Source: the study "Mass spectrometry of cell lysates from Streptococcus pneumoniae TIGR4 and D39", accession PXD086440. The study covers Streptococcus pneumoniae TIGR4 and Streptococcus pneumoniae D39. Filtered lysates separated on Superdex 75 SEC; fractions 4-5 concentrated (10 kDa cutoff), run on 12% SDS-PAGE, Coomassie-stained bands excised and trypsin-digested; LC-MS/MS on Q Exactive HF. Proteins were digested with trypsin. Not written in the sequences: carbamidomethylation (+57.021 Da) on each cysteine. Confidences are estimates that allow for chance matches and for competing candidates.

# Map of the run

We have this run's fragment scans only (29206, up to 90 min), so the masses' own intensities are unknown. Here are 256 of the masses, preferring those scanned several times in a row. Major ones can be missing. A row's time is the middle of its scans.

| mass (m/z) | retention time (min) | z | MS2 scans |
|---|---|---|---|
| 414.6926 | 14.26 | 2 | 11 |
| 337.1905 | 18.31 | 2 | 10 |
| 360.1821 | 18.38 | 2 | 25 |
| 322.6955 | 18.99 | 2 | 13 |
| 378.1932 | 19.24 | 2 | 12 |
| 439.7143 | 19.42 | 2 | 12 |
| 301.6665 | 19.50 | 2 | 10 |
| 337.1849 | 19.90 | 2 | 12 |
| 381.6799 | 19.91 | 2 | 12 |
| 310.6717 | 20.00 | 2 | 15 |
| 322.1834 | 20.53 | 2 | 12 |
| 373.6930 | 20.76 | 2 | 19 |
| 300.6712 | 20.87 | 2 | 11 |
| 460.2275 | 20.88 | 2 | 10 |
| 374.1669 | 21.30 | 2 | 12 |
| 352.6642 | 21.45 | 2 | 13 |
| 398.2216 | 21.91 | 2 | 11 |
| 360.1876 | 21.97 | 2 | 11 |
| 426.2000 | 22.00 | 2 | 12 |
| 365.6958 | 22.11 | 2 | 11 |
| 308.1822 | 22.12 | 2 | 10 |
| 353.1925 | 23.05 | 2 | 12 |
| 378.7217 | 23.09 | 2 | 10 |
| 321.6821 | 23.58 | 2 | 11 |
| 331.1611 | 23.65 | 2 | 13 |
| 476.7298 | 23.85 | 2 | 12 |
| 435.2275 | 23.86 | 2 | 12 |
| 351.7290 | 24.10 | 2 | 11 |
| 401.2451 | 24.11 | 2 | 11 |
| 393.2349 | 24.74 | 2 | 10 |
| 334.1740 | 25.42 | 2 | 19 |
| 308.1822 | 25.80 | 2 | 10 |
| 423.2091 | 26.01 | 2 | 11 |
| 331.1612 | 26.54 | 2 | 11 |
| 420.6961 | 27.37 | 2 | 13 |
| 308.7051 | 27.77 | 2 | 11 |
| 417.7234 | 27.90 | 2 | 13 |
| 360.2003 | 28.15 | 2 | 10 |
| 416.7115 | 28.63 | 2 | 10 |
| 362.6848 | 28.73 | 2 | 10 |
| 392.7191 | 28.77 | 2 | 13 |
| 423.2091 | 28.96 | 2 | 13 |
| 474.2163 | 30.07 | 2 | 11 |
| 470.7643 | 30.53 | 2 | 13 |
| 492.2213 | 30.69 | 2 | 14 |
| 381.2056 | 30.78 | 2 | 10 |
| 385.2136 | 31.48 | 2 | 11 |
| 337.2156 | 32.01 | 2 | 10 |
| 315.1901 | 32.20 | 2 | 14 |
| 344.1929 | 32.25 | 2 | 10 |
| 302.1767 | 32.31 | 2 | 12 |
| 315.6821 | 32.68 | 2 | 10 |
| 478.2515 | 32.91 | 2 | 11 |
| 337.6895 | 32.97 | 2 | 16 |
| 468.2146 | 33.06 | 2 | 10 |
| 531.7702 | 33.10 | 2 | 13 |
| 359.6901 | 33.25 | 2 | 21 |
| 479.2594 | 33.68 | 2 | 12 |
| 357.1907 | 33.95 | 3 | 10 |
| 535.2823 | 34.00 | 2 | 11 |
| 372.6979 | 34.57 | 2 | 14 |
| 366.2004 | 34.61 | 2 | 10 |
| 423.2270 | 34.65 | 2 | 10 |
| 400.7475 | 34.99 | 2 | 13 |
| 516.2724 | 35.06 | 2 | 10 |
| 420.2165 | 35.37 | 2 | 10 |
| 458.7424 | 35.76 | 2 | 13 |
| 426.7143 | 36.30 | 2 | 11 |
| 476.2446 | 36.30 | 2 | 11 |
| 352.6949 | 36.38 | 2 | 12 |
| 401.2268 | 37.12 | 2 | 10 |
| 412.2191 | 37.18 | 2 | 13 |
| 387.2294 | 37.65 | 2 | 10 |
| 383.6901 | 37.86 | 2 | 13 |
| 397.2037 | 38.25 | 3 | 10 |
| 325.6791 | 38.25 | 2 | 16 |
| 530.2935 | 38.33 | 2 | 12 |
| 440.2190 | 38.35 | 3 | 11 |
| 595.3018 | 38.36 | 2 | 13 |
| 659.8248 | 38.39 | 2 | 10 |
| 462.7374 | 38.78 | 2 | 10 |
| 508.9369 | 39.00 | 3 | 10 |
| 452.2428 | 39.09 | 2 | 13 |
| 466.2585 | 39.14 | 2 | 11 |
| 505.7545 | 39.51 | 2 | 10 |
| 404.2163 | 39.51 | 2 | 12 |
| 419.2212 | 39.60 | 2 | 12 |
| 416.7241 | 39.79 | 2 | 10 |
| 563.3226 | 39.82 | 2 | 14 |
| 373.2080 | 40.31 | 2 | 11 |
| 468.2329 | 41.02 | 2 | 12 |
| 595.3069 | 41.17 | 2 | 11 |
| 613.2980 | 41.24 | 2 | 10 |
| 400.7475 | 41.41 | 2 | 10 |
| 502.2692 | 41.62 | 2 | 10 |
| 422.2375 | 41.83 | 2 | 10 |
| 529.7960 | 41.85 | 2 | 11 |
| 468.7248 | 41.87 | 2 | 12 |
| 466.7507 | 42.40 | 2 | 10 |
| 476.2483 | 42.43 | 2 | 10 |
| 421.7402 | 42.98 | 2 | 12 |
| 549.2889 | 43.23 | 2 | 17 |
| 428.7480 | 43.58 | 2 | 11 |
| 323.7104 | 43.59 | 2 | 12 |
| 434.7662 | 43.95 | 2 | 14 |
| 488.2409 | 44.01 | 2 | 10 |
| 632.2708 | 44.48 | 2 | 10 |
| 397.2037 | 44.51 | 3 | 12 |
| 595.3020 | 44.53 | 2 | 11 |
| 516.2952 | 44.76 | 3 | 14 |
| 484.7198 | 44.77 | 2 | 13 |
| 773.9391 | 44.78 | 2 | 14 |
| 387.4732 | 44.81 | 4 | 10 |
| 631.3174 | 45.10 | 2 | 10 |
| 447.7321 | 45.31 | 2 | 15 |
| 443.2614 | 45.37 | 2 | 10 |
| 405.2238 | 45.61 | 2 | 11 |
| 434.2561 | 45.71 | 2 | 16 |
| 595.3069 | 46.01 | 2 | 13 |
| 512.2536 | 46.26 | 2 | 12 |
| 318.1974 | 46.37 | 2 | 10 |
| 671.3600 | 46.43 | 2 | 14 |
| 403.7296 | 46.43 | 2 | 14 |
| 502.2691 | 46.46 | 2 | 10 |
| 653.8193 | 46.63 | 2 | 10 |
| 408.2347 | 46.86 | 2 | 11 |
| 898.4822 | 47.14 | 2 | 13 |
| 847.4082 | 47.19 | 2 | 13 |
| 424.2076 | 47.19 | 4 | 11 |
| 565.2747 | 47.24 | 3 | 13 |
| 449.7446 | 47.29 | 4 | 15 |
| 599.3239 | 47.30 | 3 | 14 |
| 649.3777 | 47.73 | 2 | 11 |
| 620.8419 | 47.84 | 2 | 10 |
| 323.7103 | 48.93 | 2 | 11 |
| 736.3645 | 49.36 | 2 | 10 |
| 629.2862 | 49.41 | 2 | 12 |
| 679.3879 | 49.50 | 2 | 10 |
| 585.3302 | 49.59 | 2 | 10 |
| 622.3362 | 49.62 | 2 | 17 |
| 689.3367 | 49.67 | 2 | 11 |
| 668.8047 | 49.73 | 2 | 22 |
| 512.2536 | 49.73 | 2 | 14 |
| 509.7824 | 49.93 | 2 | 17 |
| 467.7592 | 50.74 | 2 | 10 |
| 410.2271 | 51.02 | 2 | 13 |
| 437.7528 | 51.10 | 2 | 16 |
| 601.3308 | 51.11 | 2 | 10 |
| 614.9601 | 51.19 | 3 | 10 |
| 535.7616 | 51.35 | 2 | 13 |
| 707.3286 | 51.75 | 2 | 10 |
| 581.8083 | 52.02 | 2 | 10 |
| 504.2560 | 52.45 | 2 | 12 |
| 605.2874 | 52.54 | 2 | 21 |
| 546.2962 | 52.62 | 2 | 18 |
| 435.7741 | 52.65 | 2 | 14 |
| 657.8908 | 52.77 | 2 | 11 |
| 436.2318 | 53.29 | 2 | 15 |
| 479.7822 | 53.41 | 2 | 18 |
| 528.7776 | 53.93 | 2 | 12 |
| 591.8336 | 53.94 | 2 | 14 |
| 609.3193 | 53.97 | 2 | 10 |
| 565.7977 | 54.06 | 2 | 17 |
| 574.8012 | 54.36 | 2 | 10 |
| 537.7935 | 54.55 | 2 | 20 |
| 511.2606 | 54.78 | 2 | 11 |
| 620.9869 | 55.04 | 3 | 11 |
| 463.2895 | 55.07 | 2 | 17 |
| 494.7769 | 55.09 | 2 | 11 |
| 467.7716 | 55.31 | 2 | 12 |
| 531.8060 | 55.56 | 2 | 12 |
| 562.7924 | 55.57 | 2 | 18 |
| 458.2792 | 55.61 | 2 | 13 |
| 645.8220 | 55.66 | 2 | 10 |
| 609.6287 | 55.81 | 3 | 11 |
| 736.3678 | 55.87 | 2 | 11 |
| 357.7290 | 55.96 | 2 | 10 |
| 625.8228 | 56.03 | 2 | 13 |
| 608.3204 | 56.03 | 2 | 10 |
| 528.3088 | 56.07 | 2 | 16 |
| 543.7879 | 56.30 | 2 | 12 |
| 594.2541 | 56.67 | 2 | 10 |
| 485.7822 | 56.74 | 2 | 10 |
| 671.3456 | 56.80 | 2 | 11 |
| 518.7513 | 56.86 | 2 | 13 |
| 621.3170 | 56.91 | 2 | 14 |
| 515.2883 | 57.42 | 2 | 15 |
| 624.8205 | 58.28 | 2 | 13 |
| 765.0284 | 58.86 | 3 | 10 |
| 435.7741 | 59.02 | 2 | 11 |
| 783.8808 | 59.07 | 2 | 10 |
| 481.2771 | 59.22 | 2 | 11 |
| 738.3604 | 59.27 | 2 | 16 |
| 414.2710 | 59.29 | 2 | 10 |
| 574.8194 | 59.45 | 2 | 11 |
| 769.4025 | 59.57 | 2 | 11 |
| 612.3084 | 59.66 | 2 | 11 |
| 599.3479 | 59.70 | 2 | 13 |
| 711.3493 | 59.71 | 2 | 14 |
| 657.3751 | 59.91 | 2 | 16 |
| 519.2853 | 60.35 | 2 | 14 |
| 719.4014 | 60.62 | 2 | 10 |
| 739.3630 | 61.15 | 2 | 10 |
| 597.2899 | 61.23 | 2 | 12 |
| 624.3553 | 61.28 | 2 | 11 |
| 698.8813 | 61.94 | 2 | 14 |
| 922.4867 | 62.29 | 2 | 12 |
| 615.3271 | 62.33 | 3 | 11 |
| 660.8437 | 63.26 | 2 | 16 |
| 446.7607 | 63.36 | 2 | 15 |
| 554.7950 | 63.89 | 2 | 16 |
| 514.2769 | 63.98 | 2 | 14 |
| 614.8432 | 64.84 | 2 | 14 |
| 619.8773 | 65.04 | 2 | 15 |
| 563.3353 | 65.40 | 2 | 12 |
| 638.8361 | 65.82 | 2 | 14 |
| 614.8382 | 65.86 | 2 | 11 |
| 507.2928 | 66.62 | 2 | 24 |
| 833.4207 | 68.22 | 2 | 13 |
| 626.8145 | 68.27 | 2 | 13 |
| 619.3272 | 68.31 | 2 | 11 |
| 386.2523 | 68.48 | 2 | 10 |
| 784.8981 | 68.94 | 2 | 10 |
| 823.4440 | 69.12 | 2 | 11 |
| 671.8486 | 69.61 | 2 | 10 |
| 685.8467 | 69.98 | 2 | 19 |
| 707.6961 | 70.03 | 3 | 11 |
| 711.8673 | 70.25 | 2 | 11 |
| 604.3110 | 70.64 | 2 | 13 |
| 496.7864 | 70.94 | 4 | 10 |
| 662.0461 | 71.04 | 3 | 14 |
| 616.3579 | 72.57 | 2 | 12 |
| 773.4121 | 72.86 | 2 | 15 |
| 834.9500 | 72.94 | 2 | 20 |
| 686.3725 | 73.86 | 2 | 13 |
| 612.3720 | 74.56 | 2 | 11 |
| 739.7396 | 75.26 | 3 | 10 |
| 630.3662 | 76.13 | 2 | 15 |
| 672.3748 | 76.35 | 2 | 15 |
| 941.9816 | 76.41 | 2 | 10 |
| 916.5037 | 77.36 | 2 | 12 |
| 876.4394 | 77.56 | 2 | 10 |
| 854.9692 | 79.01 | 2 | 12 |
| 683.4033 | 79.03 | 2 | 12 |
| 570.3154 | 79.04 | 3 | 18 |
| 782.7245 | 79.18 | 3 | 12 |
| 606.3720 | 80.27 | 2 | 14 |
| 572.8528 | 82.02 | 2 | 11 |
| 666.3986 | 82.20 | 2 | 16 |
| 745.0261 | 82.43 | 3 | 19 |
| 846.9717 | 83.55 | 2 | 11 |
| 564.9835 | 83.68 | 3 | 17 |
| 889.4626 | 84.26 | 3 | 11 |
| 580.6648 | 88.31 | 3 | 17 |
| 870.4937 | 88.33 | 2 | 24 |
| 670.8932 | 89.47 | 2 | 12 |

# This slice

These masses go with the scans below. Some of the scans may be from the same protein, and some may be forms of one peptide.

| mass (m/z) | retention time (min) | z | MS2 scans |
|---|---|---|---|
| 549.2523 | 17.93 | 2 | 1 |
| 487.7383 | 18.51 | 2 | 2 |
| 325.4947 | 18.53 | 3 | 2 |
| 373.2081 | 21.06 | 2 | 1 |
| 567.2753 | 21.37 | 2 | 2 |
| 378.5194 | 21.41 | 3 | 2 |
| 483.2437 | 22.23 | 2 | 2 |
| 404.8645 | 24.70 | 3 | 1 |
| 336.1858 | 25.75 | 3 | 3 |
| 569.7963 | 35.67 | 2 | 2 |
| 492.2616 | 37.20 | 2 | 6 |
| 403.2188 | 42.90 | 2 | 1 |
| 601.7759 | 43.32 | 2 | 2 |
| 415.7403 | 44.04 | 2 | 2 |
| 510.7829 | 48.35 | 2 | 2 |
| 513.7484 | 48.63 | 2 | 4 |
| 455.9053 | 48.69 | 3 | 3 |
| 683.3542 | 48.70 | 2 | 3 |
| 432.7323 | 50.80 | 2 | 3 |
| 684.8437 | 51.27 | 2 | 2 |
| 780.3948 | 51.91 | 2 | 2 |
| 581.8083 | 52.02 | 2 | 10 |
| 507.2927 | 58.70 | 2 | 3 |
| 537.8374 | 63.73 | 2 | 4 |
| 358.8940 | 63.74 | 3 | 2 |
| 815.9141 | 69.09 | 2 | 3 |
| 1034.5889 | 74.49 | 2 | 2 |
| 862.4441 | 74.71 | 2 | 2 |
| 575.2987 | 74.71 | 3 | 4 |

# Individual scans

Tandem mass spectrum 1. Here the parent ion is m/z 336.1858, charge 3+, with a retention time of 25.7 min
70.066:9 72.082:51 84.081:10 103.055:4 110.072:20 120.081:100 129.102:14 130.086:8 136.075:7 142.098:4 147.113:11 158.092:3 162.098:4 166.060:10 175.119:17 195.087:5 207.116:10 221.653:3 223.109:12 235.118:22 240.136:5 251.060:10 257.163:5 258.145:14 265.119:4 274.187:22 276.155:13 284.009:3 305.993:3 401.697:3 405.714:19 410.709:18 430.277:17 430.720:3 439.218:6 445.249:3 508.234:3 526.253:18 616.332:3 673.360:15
Peak identities: 175.119 [y1 +R]; 274.187 [y2 +V]; 430.277 [y4 +GV]; 673.360 [y7 +GAD]; 405.714 [y8^2+ +H]; 158.092 [y1-17]; 257.163 [y2-17]; 70.066 [immonium P]; 72.082 [immonium V]; 110.072 [immonium H]
Hits:
1. VPHGADGVVR [0.99]
From: DNA-directed RNA polymerase subunit beta (rpoB, Q97NQ7)

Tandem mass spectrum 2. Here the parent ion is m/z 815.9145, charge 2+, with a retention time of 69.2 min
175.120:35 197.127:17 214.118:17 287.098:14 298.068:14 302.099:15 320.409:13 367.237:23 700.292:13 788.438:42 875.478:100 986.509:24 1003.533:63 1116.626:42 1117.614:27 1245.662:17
Peak identities: 175.120 [y1 +R]; 788.438 [y7]; 875.478 [y8 +S]; 1003.533 [y9 +Q]; 1116.626 [y10 +L]; 1245.662 [y11 +E]; 214.118 [b2 +VN]; 986.509 [y9-17]; 287.098 [int(NGD)]; 302.099 [int(GDE)]
Hits:
1. VNGDELQSGVNMLVR [0.99]
From: DNA-directed RNA polymerase subunit beta (rpoB, Q97NQ7)

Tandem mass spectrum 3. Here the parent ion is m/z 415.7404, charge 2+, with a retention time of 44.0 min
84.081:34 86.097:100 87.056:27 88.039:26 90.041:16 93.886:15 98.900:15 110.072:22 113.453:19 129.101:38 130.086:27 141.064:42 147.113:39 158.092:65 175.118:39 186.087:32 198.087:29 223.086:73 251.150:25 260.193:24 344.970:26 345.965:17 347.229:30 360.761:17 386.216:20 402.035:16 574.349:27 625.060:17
Peak identities: 147.113 [y1 +K]; 260.193 [y2 +L]; 347.229 [y3 +S]; 574.349 [y5 +LN]; 186.087 [b2 +NA]; 129.101 [y1-18]; 130.086 [y1-17]; 87.056 [a1]; 158.092 [a2]; 84.081 [immonium K-17]; 86.097 [immonium L/I]
Hits:
1. NAALNSLK [0.98]
From: Conserved domain protein (SP_1213, A0A0H2UQB9)

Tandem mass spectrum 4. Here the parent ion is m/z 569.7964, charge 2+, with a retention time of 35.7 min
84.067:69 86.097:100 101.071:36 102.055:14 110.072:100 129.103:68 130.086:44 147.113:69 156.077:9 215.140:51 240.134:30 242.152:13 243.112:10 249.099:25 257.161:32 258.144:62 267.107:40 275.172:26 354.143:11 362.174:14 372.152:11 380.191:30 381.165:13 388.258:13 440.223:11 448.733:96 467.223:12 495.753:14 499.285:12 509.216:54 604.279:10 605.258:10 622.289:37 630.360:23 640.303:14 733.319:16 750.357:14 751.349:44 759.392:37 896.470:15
Peak identities: 147.113 [y1 +K]; 275.172 [y2 +Q]; 388.258 [y3 +L]; 630.360 [y5 +NQ]; 759.392 [y6 +E]; 896.470 [y7 +H]; 448.733 [y7^2+]; 380.191 [b3 +LEH]; 751.349 [b6 +ENQ]; 129.103 [y1-18]; 130.086 [y1-17]; 257.161 [y2-18]; 258.144 [y2-17]; 499.285 [y4-17]; 440.223 [y7-17^2+]; 605.258 [b5-18]; 733.319 [b6-18]; 215.140 [a2]; 242.152 [int(QL)]; 243.112 [int(NQ)]; 249.099 [int(EH-18)]; 267.107 [int(EH)]; 354.143 [int(ENQ-18)]; 372.152 [int(ENQ)]; 86.097 [immonium L/I]; 101.071 [immonium Q]; 102.055 [immonium E]; 110.072 [immonium H]
Hits:
1. LEHENQLQK [0.99]
From: Conserved domain protein (SP_1213, A0A0H2UQB9)

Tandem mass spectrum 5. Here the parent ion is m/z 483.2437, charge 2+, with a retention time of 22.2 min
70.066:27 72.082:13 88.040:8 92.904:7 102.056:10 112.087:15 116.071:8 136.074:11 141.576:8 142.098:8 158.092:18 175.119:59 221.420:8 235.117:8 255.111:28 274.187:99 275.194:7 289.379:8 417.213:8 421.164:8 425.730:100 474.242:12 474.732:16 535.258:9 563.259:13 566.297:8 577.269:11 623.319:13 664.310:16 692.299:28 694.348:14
Peak identities: 175.119 [y1 +R]; 274.187 [y2 +V]; 566.297 [y4 +YE]; 623.319 [y5 +G]; 694.348 [y6 +A]; 425.730 [y7^2+ +R]; 563.259 [b5]; 692.299 [b6 +E]; 158.092 [y1-17]; 417.213 [y7-17^2+]; 255.111 [b2-17]; 88.040 [a1]; 474.242 [prec-18^2+]; 474.732 [prec-17^2+]; 72.082 [immonium V]; 102.056 [immonium E]; 112.087 [immonium R-17]; 136.074 [immonium Y]
Hits:
1. DRAGYEVR [0.99]
From: DNA-directed RNA polymerase subunit beta (rpoB, Q97NQ7)

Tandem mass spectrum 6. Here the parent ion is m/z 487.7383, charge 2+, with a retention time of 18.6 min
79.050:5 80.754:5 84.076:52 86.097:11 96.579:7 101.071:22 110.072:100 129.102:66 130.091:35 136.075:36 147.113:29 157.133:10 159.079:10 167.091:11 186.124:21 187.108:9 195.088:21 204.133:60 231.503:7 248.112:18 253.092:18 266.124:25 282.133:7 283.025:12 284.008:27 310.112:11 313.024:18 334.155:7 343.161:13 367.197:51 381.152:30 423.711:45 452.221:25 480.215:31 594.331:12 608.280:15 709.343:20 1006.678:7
Peak identities: 147.113 [y1 +K]; 204.133 [y2 +G]; 367.197 [y3 +Y]; 594.331 [y5 +VQ]; 709.343 [y6 +D]; 423.711 [y7^2+ +H]; 452.221 [y8^2+ +G]; 266.124 [b3 +AGH]; 381.152 [b4 +D]; 480.215 [b5 +V]; 608.280 [b6 +Q]; 129.102 [y1-18]; 186.124 [y2-18]; 187.108 [y2-17]; 248.112 [b3-18]; 101.071 [a2]; 167.091 [int(GH-28)]; 195.088 [int(GH)]; 253.092 [int(HD)]; 310.112 [int(GHD)]; 343.161 [int(DVQ)]; 110.072 [immonium H]; 136.075 [immonium Y]
Hits:
1. AGHDVQYGK [0.99]
From: DNA-directed RNA polymerase subunit beta (rpoB, Q97NQ7)

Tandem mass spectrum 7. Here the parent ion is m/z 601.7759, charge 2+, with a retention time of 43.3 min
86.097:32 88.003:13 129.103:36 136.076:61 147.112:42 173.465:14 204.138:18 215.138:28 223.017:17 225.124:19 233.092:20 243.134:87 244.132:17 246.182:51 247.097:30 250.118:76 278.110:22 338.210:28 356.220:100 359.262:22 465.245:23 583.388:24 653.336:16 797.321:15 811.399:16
Peak identities: 147.112 [y1 +K]; 204.138 [y2 +G]; 465.245 [y4 +NF]; 653.336 [y6 +ST]; 811.399 [y8 +SA]; 278.110 [b2 +NY]; 129.103 [y1-18]; 250.118 [a2]; 136.076 [immonium Y]
Hits:
1. NYNSASTNFGK [0.99]
From: Conserved domain protein (SP_1213, A0A0H2UQB9)

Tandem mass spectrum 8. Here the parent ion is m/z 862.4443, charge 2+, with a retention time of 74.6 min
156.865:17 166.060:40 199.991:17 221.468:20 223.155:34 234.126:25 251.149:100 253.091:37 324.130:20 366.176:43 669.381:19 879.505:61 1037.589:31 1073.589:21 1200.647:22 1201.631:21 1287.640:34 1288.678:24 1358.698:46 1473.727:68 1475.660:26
Peak identities: 669.381 [y5]; 879.505 [y7 +PI]; 1037.589 [y9 +SA]; 1200.647 [y10 +Y]; 1358.698 [y12 +AS]; 1473.727 [y13 +D]; 251.149 [b2 +IH]; 366.176 [b3 +D]; 223.155 [a2]; 253.091 [int(HD)]; 324.130 [int(HDA)]
Hits:
1. IHDASYSAPIFVTFR [0.90]
From: DNA-directed RNA polymerase subunit beta (rpoB, Q97NQ7)

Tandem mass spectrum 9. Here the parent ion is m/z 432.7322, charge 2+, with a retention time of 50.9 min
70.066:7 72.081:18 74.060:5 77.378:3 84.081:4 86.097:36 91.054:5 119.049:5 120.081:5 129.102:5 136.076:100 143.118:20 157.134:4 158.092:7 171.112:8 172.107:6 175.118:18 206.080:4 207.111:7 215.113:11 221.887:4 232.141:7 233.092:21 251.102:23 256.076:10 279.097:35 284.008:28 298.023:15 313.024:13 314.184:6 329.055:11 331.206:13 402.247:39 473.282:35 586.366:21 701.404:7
Peak identities: 175.118 [y1 +R]; 232.141 [y2 +G]; 331.206 [y3 +V]; 402.247 [y4 +A]; 473.282 [y5 +A]; 586.366 [y6 +L]; 701.404 [y7 +D]; 279.097 [b2 +YD]; 158.092 [y1-17]; 215.113 [y2-17]; 314.184 [y3-17]; 251.102 [a2]; 143.118 [int(AV-28)]; 171.112 [int(AV)]; 72.081 [immonium V]; 86.097 [immonium L/I]; 136.076 [immonium Y]
Hits:
1. YDLAAVGR [0.99]
From: DNA-directed RNA polymerase subunit beta (rpoB, Q97NQ7)

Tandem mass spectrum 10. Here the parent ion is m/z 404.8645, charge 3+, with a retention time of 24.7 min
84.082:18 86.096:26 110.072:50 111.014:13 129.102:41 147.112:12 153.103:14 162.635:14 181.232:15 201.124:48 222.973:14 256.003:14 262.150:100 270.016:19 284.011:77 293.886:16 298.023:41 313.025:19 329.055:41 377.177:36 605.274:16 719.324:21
Peak identities: 262.150 [y2 +SR]; 377.177 [y3 +D]; 605.274 [y5 +PM]; 719.324 [y6 +N]; 201.124 [a2]; 84.082 [immonium K-17]; 86.096 [immonium L/I]; 110.072 [immonium H]
Hits:
1. DIHKNPMDSR [0.90]
From: DNA-directed RNA polymerase subunit beta (rpoB, Q97NQ7)

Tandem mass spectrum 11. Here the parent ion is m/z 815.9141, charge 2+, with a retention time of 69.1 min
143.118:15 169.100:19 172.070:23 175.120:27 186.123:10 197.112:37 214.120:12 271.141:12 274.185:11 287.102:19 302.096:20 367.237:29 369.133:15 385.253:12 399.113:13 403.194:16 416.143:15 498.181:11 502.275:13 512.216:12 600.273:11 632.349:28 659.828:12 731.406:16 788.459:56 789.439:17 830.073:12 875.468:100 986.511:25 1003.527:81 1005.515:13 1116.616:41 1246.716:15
Same precursor as scan 2 and at about the same time. Shared peaks include scan 2's b2, y1, y8, y9 and y10.
Peak identities: 175.120 [y1 +R]; 274.185 [y2 +V]; 632.349 [y5 +NML]; 788.459 [y7 +GV]; 875.468 [y8 +S]; 1003.527 [y9 +Q]; 502.275 [y9^2+]; 1116.616 [y10 +L]; 214.120 [b2 +VN]; 271.141 [b3 +G]; 986.511 [y9-17]; 369.133 [b4-17]; 498.181 [b5-17]; 186.123 [a2]; 172.070 [int(NG)]; 416.143 [int(NGDE)]
Hits:
1. VNGDELQSGVNMLVR [0.99]
From: DNA-directed RNA polymerase subunit beta (rpoB, Q97NQ7)

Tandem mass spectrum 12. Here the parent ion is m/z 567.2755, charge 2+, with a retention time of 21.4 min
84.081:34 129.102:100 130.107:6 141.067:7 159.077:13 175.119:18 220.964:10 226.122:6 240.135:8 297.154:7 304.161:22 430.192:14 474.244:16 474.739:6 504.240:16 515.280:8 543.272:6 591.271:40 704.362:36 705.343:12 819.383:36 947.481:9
Peak identities: 175.119 [y1 +R]; 304.161 [y2 +E]; 504.240 [y4 +AE]; 591.271 [y5 +S]; 704.362 [y6 +L]; 819.383 [y7 +D]; 947.481 [y8 +K]; 474.244 [y8^2+]; 430.192 [b4]; 543.272 [b5 +L]; 297.154 [b3-18]; 159.077 [a2]; 515.280 [a5]; 84.081 [immonium K-17]
Hits:
1. GEKDLSAEER [0.99]
From: DNA-directed RNA polymerase subunit beta (rpoB, Q97NQ7)

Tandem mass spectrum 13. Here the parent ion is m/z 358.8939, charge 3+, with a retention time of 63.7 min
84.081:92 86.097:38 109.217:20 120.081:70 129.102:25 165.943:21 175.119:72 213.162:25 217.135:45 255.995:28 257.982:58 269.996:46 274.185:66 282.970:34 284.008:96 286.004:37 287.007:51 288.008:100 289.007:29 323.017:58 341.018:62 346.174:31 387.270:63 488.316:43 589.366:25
Peak identities: 175.119 [y1 +R]; 274.185 [y2 +V]; 387.270 [y3 +L]; 488.316 [y4 +T]; 589.366 [y5 +T]; 346.174 [int(PFT)]; 84.081 [immonium K-17]; 86.097 [immonium L/I]; 120.081 [immonium F]
Hits:
1. KIPFTTLVR [0.99]
From: DNA-directed RNA polymerase subunit beta (rpoB, Q97NQ7)

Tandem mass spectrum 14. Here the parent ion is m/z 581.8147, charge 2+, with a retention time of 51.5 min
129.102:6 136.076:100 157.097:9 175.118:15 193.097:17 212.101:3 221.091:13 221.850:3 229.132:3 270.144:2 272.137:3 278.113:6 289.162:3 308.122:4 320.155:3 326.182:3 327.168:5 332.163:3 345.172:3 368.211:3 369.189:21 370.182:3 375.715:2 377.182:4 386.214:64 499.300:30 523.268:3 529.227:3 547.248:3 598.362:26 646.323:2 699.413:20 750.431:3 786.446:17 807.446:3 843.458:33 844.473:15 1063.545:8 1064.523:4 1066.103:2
Peak identities: 175.118 [y1 +R]; 289.162 [y2 +N]; 386.214 [y3 +P]; 499.300 [y4 +I]; 598.362 [y5 +V]; 699.413 [y6 +T]; 786.446 [y7 +S]; 843.458 [y8 +G]; 1063.545 [y10 +GY]; 157.097 [b2 +VG]; 320.155 [b3 +Y]; 377.182 [b4 +G]; 272.137 [y2-17]; 369.189 [y3-17]; 523.268 [y10-18^2+]; 547.248 [b6-18]; 646.323 [b7-18]; 129.102 [a2]; 193.097 [int(GY-28)]; 212.101 [int(PN)]; 221.091 [int(GY)]; 278.113 [int(GYG)]; 308.122 [int(YGS)]; 136.076 [immonium Y]
Hits:
1. VGYGSTVIPNR [0.99]
From: DNA-directed RNA polymerase subunit beta (rpoB, Q97NQ7)

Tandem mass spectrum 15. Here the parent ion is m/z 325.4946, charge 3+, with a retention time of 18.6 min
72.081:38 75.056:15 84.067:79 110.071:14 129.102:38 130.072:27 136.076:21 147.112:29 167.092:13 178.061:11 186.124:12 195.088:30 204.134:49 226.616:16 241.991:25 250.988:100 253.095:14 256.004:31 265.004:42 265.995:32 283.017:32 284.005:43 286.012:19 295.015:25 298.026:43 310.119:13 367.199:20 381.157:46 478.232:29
The same neutral mass as scan 6, at another charge and at about the same time. Shared peaks include that scan's b4, y1, y2 and y3.
Peak identities: 147.112 [y1 +K]; 204.134 [y2 +G]; 367.199 [y3 +Y]; 381.157 [b4]; 129.102 [y1-18]; 186.124 [y2-18]; 478.232 [y4-17]; 72.081 [immonium V]; 110.071 [immonium H]; 136.076 [immonium Y]
Hits:
1. AGHDVQYGK [0.99]
From: DNA-directed RNA polymerase subunit beta (rpoB, Q97NQ7)

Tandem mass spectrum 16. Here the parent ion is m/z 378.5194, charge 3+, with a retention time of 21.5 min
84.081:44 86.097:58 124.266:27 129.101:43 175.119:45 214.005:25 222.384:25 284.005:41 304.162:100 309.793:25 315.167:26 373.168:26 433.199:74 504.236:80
Peak identities: 175.119 [y1 +R]; 304.162 [y2 +E]; 315.167 [b3 +GEK]; 84.081 [immonium K-17]; 86.097 [immonium L/I]
Hits:
1. GEKDLSAEER [0.99]
From: DNA-directed RNA polymerase subunit beta (rpoB, Q97NQ7)

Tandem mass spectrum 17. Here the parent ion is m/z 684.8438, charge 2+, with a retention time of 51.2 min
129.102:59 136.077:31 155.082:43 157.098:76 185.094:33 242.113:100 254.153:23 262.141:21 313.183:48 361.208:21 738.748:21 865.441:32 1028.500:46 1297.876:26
Peak identities: 262.141 [y2 +DK]; 361.208 [y3 +V]; 865.441 [y7]; 1028.500 [y8 +Y]; 185.094 [b2 +SP]; 242.113 [b3 +G]; 129.102 [y1-18]; 157.098 [a2]; 155.082 [int(PG)]; 136.077 [immonium Y]
Hits:
1. SPGVYFNDKVDK [0.99]
From: DNA-directed RNA polymerase subunit beta (rpoB, Q97NQ7)

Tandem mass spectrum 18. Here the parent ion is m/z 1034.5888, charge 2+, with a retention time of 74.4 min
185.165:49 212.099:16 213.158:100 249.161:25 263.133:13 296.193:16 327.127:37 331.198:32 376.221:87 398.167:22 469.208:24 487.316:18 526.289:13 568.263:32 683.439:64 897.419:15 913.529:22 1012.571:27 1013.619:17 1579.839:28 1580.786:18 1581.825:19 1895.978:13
Peak identities: 487.316 [y4]; 683.439 [y6 +PV]; 913.529 [y8 +TE]; 1579.839 [y15]; 213.158 [b2 +IV]; 376.221 [b3 +Y]; 1581.825 [b15]; 185.165 [a2]; 212.099 [int(PN)]; 296.193 [int(PVV)]; 327.127 [int(PND)]
Hits:
1. IVYIPNDAAVVTEPVVLQK [0.90]
From: DNA-directed RNA polymerase subunit beta (rpoB, Q97NQ7)

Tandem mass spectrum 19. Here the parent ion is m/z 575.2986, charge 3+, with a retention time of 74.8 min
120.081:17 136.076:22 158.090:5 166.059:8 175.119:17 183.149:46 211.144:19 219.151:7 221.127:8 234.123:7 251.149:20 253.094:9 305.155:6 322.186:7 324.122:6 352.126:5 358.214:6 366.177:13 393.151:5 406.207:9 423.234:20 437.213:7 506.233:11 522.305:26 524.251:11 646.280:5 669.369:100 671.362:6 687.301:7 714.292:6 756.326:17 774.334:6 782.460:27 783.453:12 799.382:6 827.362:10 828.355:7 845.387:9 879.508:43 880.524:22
The same neutral mass as scan 8, at another charge and at about the same time. Recurring here: scan 8's b2, b3, y5 and y7.
Peak identities: 175.119 [y1 +R]; 322.186 [y2 +F]; 423.234 [y3 +T]; 522.305 [y4 +V]; 669.369 [y5 +F]; 782.460 [y6 +I]; 879.508 [y7 +P]; 251.149 [b2 +IH]; 366.177 [b3 +D]; 437.213 [b4 +A]; 524.251 [b5 +S]; 687.301 [b6 +Y]; 774.334 [b7 +S]; 845.387 [b8 +A]; 158.090 [y1-17]; 305.155 [y2-17]; 406.207 [y3-17]; 506.233 [b5-18]; 756.326 [b7-18]; 827.362 [b8-18]; 183.149 [int(PI-28)]; 211.144 [int(PI)]; 253.094 [int(HD)]; 358.214 [int(PIF)]; 120.081 [immonium F]; 136.076 [immonium Y]
Hits:
1. IHDASYSAPIFVTFR [0.99]
From: DNA-directed RNA polymerase subunit beta (rpoB, Q97NQ7)

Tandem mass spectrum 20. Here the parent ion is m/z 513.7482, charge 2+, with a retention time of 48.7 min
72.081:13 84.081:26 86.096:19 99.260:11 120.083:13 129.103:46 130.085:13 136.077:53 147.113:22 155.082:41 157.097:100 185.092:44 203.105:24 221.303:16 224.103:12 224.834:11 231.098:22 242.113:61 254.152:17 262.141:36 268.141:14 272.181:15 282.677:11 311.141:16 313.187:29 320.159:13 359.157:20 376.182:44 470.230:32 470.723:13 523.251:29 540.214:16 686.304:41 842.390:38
Against scan 17, the neutral mass is about 342.19 Da lighter. Recurring here: scan 17's b2, b3 and y2. Moved by the same mass: that scan's y7 to 523.251 (y4 here), y8 to 686.304 (y5 here).
Peak identities: 147.113 [y1 +K]; 262.141 [y2 +D]; 376.182 [y3 +N]; 523.251 [y4 +F]; 686.304 [y5 +Y]; 470.230 [y8^2+ +PGV]; 185.092 [b2 +SP]; 242.113 [b3 +G]; 129.103 [y1-18]; 130.085 [y1-17]; 359.157 [y3-17]; 224.103 [b3-18]; 157.097 [a2]; 155.082 [int(PG)]; 254.152 [int(PGV)]; 311.141 [int(YF)]; 320.159 [int(GVY)]; 72.081 [immonium V]; 84.081 [immonium K-17]; 120.083 [immonium F]; 136.077 [immonium Y]
Hits:
1. SPGVYFNDK [0.99]
From: DNA-directed RNA polymerase subunit beta (rpoB, Q97NQ7)

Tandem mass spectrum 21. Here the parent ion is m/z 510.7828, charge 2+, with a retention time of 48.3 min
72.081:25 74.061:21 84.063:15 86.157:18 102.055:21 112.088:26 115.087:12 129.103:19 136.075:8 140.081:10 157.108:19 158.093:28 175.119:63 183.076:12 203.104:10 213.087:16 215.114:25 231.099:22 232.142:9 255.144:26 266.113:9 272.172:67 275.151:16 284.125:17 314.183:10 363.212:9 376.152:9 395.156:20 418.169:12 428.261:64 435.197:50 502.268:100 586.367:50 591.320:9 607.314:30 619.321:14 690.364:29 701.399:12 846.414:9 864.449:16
Relative to scan 9, the neutral mass is about 156.10 Da heavier. Shared peaks include scan 9's y1, y2, y6 and y7. Moved by the same mass: that scan's b2 to 435.197 (b3 here).
Peak identities: 175.119 [y1 +R]; 232.142 [y2 +G]; 586.367 [y6]; 701.399 [y7 +D]; 864.449 [y8 +Y]; 435.197 [b3 +RYD]; 619.321 [b5 +LA]; 690.364 [b6 +A]; 157.108 [y1-18]; 158.093 [y1-17]; 215.114 [y2-17]; 314.183 [y3-17]; 418.169 [b3-17]; 502.268 [prec-17^2+]; 72.081 [immonium V]; 112.088 [immonium R-17]; 136.075 [immonium Y]
Hits:
1. RYDLAAVGR [0.99]
From: DNA-directed RNA polymerase subunit beta (rpoB, Q97NQ7)

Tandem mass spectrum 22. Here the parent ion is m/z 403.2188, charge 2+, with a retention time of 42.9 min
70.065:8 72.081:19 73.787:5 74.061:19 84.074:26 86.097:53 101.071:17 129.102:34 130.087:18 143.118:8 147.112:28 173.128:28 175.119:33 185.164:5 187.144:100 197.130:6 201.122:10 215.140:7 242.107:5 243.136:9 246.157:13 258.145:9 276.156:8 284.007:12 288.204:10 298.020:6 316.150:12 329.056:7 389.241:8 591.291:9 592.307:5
Peak identities: 147.112 [y1 +K]; 276.156 [y2 +E]; 389.241 [y3 +L]; 591.291 [y5 +SD]; 215.140 [b2 +TL]; 129.102 [y1-18]; 130.087 [y1-17]; 258.145 [y2-18]; 197.130 [b2-18]; 74.061 [a1]; 187.144 [a2]; 173.128 [int(LS-28)]; 201.122 [int(LS)]; 243.136 [int(LE)]; 316.150 [int(LSD)]; 86.097 [immonium L/I]
Hits:
1. TLSDLEK [0.90]
From: Conserved domain protein (SP_1213, A0A0H2UQB9)

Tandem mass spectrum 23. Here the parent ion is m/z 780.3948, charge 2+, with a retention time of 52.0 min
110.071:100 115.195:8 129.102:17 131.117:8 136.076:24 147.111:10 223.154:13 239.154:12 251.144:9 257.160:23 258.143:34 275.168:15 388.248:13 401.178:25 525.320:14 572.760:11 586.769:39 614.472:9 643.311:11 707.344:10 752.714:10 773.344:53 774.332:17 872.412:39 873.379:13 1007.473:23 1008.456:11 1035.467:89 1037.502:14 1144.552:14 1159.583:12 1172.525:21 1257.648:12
Peak identities: 147.111 [y1 +K]; 275.168 [y2 +Q]; 388.248 [y3 +I]; 525.320 [y4 +H]; 401.178 [b3 +RED]; 773.344 [b7]; 872.412 [b8 +V]; 1035.467 [b9 +Y]; 1172.525 [b10 +H]; 586.769 [b10^2+]; 643.311 [b11^2+ +I]; 707.344 [b12^2+ +Q]; 129.102 [y1-18]; 257.160 [y2-18]; 258.143 [y2-17]; 1007.473 [a9]; 110.071 [immonium H]; 136.076 [immonium Y]
Hits:
1. REDGSLDVYHIQK [0.99]
From: DNA-directed RNA polymerase subunit beta (rpoB, Q97NQ7)

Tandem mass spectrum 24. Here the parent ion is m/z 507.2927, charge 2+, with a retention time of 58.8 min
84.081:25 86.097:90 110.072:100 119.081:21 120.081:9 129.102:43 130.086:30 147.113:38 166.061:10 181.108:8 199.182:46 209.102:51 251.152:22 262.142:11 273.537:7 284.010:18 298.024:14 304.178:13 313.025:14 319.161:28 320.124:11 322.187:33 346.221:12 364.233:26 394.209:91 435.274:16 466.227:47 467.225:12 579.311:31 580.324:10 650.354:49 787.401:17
Peak identities: 147.113 [y1 +K]; 262.142 [y2 +D]; 319.161 [y3 +G]; 466.227 [y4 +F]; 579.311 [y5 +I]; 650.354 [y6 +A]; 787.401 [y7 +H]; 394.209 [y7^2+]; 364.233 [b3 +LLH]; 435.274 [b4 +A]; 129.102 [y1-18]; 130.086 [y1-17]; 346.221 [b3-18]; 199.182 [a2]; 181.108 [int(HA-28)]; 209.102 [int(HA)]; 251.152 [int(LH)]; 320.124 [int(FGD)]; 322.187 [int(LHA)]; 84.081 [immonium K-17]; 86.097 [immonium L/I]; 110.072 [immonium H]; 120.081 [immonium F]
Hits:
1. LLHAIFGDK [0.99]
From: DNA-directed RNA polymerase subunit beta (rpoB, Q97NQ7)

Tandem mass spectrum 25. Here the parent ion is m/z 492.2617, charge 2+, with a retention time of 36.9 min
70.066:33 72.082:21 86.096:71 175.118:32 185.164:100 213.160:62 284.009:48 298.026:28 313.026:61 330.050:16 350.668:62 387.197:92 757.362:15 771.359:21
Peak identities: 175.118 [y1 +R]; 387.197 [y3 +PD]; 350.668 [y6^2+ +PTD]; 771.359 [y7 +A]; 213.160 [b2 +VI]; 185.164 [a2]; 70.066 [immonium P]; 72.082 [immonium V]; 86.096 [immonium L/I]
Hits:
1. VIAPTDPDR [0.99]
From: DNA-directed RNA polymerase subunit beta (rpoB, Q97NQ7)

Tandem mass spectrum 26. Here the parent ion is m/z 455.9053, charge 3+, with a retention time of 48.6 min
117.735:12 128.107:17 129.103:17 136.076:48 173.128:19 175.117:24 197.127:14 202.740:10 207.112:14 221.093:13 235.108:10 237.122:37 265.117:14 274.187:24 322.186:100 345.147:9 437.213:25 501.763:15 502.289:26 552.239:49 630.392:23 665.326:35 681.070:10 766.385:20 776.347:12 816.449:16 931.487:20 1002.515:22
Peak identities: 175.117 [y1 +R]; 274.187 [y2 +V]; 502.289 [y4 +VE]; 630.392 [y5 +K]; 816.449 [y7 +AD]; 931.487 [y8 +D]; 1002.515 [y9 +A]; 501.763 [y9^2+]; 173.128 [a2]; 136.076 [immonium Y]
Hits:
1. VTYADADKVEVR [0.99]
From: DNA-directed RNA polymerase subunit beta (rpoB, Q97NQ7)

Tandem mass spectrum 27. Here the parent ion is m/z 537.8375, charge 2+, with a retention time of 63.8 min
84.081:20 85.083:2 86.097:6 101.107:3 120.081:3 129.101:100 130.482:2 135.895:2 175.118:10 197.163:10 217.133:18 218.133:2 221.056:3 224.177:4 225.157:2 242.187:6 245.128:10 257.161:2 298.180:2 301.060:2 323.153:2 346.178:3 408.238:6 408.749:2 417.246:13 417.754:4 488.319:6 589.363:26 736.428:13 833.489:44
The same neutral mass as scan 13, in a different charge state and at about the same time. Shared peaks include scan 13's y1, y4 and y5.
Peak identities: 175.118 [y1 +R]; 488.319 [y4 +TLV]; 589.363 [y5 +T]; 736.428 [y6 +F]; 833.489 [y7 +P]; 417.246 [y7^2+]; 242.187 [b2 +KI]; 257.161 [y2-17]; 408.238 [y7-18^2+]; 224.177 [b2-18]; 225.157 [b2-17]; 101.107 [a1]; 217.133 [int(PF-28)]; 245.128 [int(PF)]; 84.081 [immonium K-17]; 86.097 [immonium L/I]; 120.081 [immonium F]; 85.083 [immonium K-17 isotope]
Hits:
1. KIPFTTLVR [0.99]
From: DNA-directed RNA polymerase subunit beta (rpoB, Q97NQ7)

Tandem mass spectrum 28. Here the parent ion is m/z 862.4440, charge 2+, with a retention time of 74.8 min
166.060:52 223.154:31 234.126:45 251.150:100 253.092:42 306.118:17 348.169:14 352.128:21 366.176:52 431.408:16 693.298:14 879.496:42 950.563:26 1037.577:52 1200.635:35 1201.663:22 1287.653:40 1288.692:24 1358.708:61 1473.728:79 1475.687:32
The same neutral mass as scan 19, in a different charge state and at about the same time. Shared peaks include scan 19's b2, b3 and y7.
Peak identities: 879.496 [y7]; 1037.577 [y9 +SA]; 1200.635 [y10 +Y]; 1287.653 [y11 +S]; 1358.708 [y12 +A]; 1473.728 [y13 +D]; 251.150 [b2 +IH]; 366.176 [b3 +D]; 348.169 [b3-18]; 223.154 [a2]; 253.092 [int(HD)]
Hits:
1. IHDASYSAPIFVTFR [0.99]
From: DNA-directed RNA polymerase subunit beta (rpoB, Q97NQ7)

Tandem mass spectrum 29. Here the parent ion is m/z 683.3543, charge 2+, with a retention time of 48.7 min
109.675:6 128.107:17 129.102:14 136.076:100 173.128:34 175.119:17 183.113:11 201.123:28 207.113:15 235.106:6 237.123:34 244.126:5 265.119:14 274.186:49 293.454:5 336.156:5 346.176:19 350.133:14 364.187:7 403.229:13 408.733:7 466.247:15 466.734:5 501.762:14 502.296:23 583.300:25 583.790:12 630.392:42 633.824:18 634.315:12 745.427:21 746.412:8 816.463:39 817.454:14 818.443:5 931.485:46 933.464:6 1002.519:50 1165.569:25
Same neutral mass as scan 26, at another charge and at about the same time. Shared peaks include scan 26's y1, y2, y4, y5, y7, y8, y9 and y9^2+.
Peak identities: 175.119 [y1 +R]; 274.186 [y2 +V]; 403.229 [y3 +E]; 502.296 [y4 +V]; 630.392 [y5 +K]; 745.427 [y6 +D]; 816.463 [y7 +A]; 408.733 [y7^2+]; 931.485 [y8 +D]; 466.247 [y8^2+]; 1002.519 [y9 +A]; 501.762 [y9^2+]; 1165.569 [y10 +Y]; 583.300 [y10^2+]; 633.824 [y11^2+ +T]; 201.123 [b2 +VT]; 364.187 [b3 +Y]; 183.113 [b2-18]; 346.176 [b3-18]; 173.128 [a2]; 207.113 [int(YA-28)]; 235.106 [int(YA)]; 237.123 [int(TY-28)]; 265.119 [int(TY)]; 336.156 [int(TYA)]; 350.133 [int(YAD)]; 136.076 [immonium Y]
Hits:
1. VTYADADKVEVR [0.99]
From: DNA-directed RNA polymerase subunit beta (rpoB, Q97NQ7)

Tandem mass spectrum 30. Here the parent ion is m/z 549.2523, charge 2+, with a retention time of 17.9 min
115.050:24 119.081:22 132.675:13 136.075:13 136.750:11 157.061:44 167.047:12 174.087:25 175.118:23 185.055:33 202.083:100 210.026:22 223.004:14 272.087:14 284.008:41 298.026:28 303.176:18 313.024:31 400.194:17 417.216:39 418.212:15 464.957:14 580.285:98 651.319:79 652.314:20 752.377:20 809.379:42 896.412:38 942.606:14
Peak identities: 175.118 [y1 +R]; 303.176 [y2 +Q]; 417.216 [y3 +N]; 580.285 [y4 +Y]; 651.319 [y5 +A]; 752.377 [y6 +T]; 809.379 [y7 +G]; 896.412 [y8 +S]; 202.083 [b2 +SN]; 400.194 [y3-17]; 185.055 [b2-17]; 272.087 [b3-17]; 174.087 [a2]; 136.075 [immonium Y]
Hits:
1. SNSGTAYNQR [0.99]
From: DNA-directed RNA polymerase subunit beta (rpoB, Q97NQ7)

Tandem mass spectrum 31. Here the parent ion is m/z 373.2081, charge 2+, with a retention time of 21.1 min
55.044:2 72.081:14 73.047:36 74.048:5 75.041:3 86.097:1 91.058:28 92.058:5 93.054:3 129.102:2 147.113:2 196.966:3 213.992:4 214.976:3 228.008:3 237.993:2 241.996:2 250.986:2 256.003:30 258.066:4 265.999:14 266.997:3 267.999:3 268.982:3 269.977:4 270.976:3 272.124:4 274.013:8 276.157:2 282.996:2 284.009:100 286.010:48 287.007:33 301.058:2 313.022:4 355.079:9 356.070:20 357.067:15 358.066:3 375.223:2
Peak identities: 147.113 [y1 +K]; 276.157 [y2 +E]; 375.223 [y3 +V]; 272.124 [b3 +VGD]; 129.102 [a2]; 72.081 [immonium V]
Hits:
1. VGDVVEK [0.90]
From: DNA-directed RNA polymerase subunit beta (rpoB, Q97NQ7)

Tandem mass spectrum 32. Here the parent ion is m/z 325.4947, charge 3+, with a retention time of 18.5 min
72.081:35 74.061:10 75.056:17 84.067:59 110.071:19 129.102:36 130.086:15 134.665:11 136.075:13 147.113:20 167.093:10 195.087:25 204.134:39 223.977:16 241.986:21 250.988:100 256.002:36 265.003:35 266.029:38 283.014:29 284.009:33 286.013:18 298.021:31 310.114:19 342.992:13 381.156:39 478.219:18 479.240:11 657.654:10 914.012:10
The same neutral mass as scan 6, at another charge and at about the same time. Shared peaks include scan 6's b4, y1 and y2.
Peak identities: 147.113 [y1 +K]; 74.061 [y1^2+]; 204.134 [y2 +G]; 381.156 [b4]; 129.102 [y1-18]; 130.086 [y1-17]; 310.114 [int(GHD)]; 72.081 [immonium V]; 110.071 [immonium H]; 136.075 [immonium Y]
Hits:
1. AGHDVQYGK [0.90]
From: DNA-directed RNA polymerase subunit beta (rpoB, Q97NQ7)

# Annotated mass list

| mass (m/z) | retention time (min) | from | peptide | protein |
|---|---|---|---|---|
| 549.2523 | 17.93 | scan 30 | SNSGTAYNQR | rpoB |
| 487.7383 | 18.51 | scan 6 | AGHDVQYGK | rpoB |
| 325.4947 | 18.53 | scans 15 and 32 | AGHDVQYGK | rpoB |
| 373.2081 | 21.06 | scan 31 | VGDVVEK | rpoB |
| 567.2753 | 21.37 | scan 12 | GEKDLSAEER | rpoB |
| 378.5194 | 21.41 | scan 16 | GEKDLSAEER | rpoB |
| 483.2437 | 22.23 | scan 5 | DRAGYEVR | rpoB |
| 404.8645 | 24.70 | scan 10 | DIHKNPMDSR | rpoB |
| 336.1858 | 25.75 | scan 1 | VPHGADGVVR | rpoB |
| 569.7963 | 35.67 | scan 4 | LEHENQLQK | Conserved domain protein (A0A0H2UQB9) |
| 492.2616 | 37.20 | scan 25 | VIAPTDPDR | rpoB |
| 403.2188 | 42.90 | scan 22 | TLSDLEK | Conserved domain protein (A0A0H2UQB9) |
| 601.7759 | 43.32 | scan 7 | NYNSASTNFGK | Conserved domain protein (A0A0H2UQB9) |
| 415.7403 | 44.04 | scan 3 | NAALNSLK | Conserved domain protein (A0A0H2UQB9) |
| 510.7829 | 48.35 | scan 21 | RYDLAAVGR | rpoB |
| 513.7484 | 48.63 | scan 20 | SPGVYFNDK | rpoB |
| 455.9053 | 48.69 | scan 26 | VTYADADKVEVR | rpoB |
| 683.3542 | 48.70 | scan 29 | VTYADADKVEVR | rpoB |
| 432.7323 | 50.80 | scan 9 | YDLAAVGR | rpoB |
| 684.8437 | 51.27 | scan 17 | SPGVYFNDKVDK | rpoB |
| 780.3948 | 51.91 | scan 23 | REDGSLDVYHIQK | rpoB |
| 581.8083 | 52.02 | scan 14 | VGYGSTVIPNR | rpoB |
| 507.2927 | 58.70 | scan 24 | LLHAIFGDK | rpoB |
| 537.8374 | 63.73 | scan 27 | KIPFTTLVR | rpoB |
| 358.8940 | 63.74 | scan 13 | KIPFTTLVR | rpoB |
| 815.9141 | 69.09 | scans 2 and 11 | VNGDELQSGVNMLVR | rpoB |
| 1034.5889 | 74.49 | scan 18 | IVYIPNDAAVVTEPVVLQK | rpoB |
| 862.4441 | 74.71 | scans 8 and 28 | IHDASYSAPIFVTFR | rpoB |
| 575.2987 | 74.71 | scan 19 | IHDASYSAPIFVTFR | rpoB |

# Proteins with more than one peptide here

- Scans 1, 2, 5, 6, 8, 9, 10, 11, 12, 13, 14, 15, 16, 17, 18, 19, 20, 21, 23, 24, 25, 26, 27, 28, 29, 30, 31 and 32: 20 peptides of DNA-directed RNA polymerase subunit beta (rpoB, Q97NQ7). These scans cover residues 2-10, 83-97, 141-152, 156-166, 189-197, 224-233, 269-277, 334-352, 355-363, 501-508, 686-710, 714-723, 728-734, 846-864, 875-884 and 892-906 of its 1203 residues.
- Scans 3, 4, 7 and 22: 4 peptides of Conserved domain protein (SP_1213, A0A0H2UQB9). These scans cover residues 114-129, 317-324 and 356-366 of its 424 residues.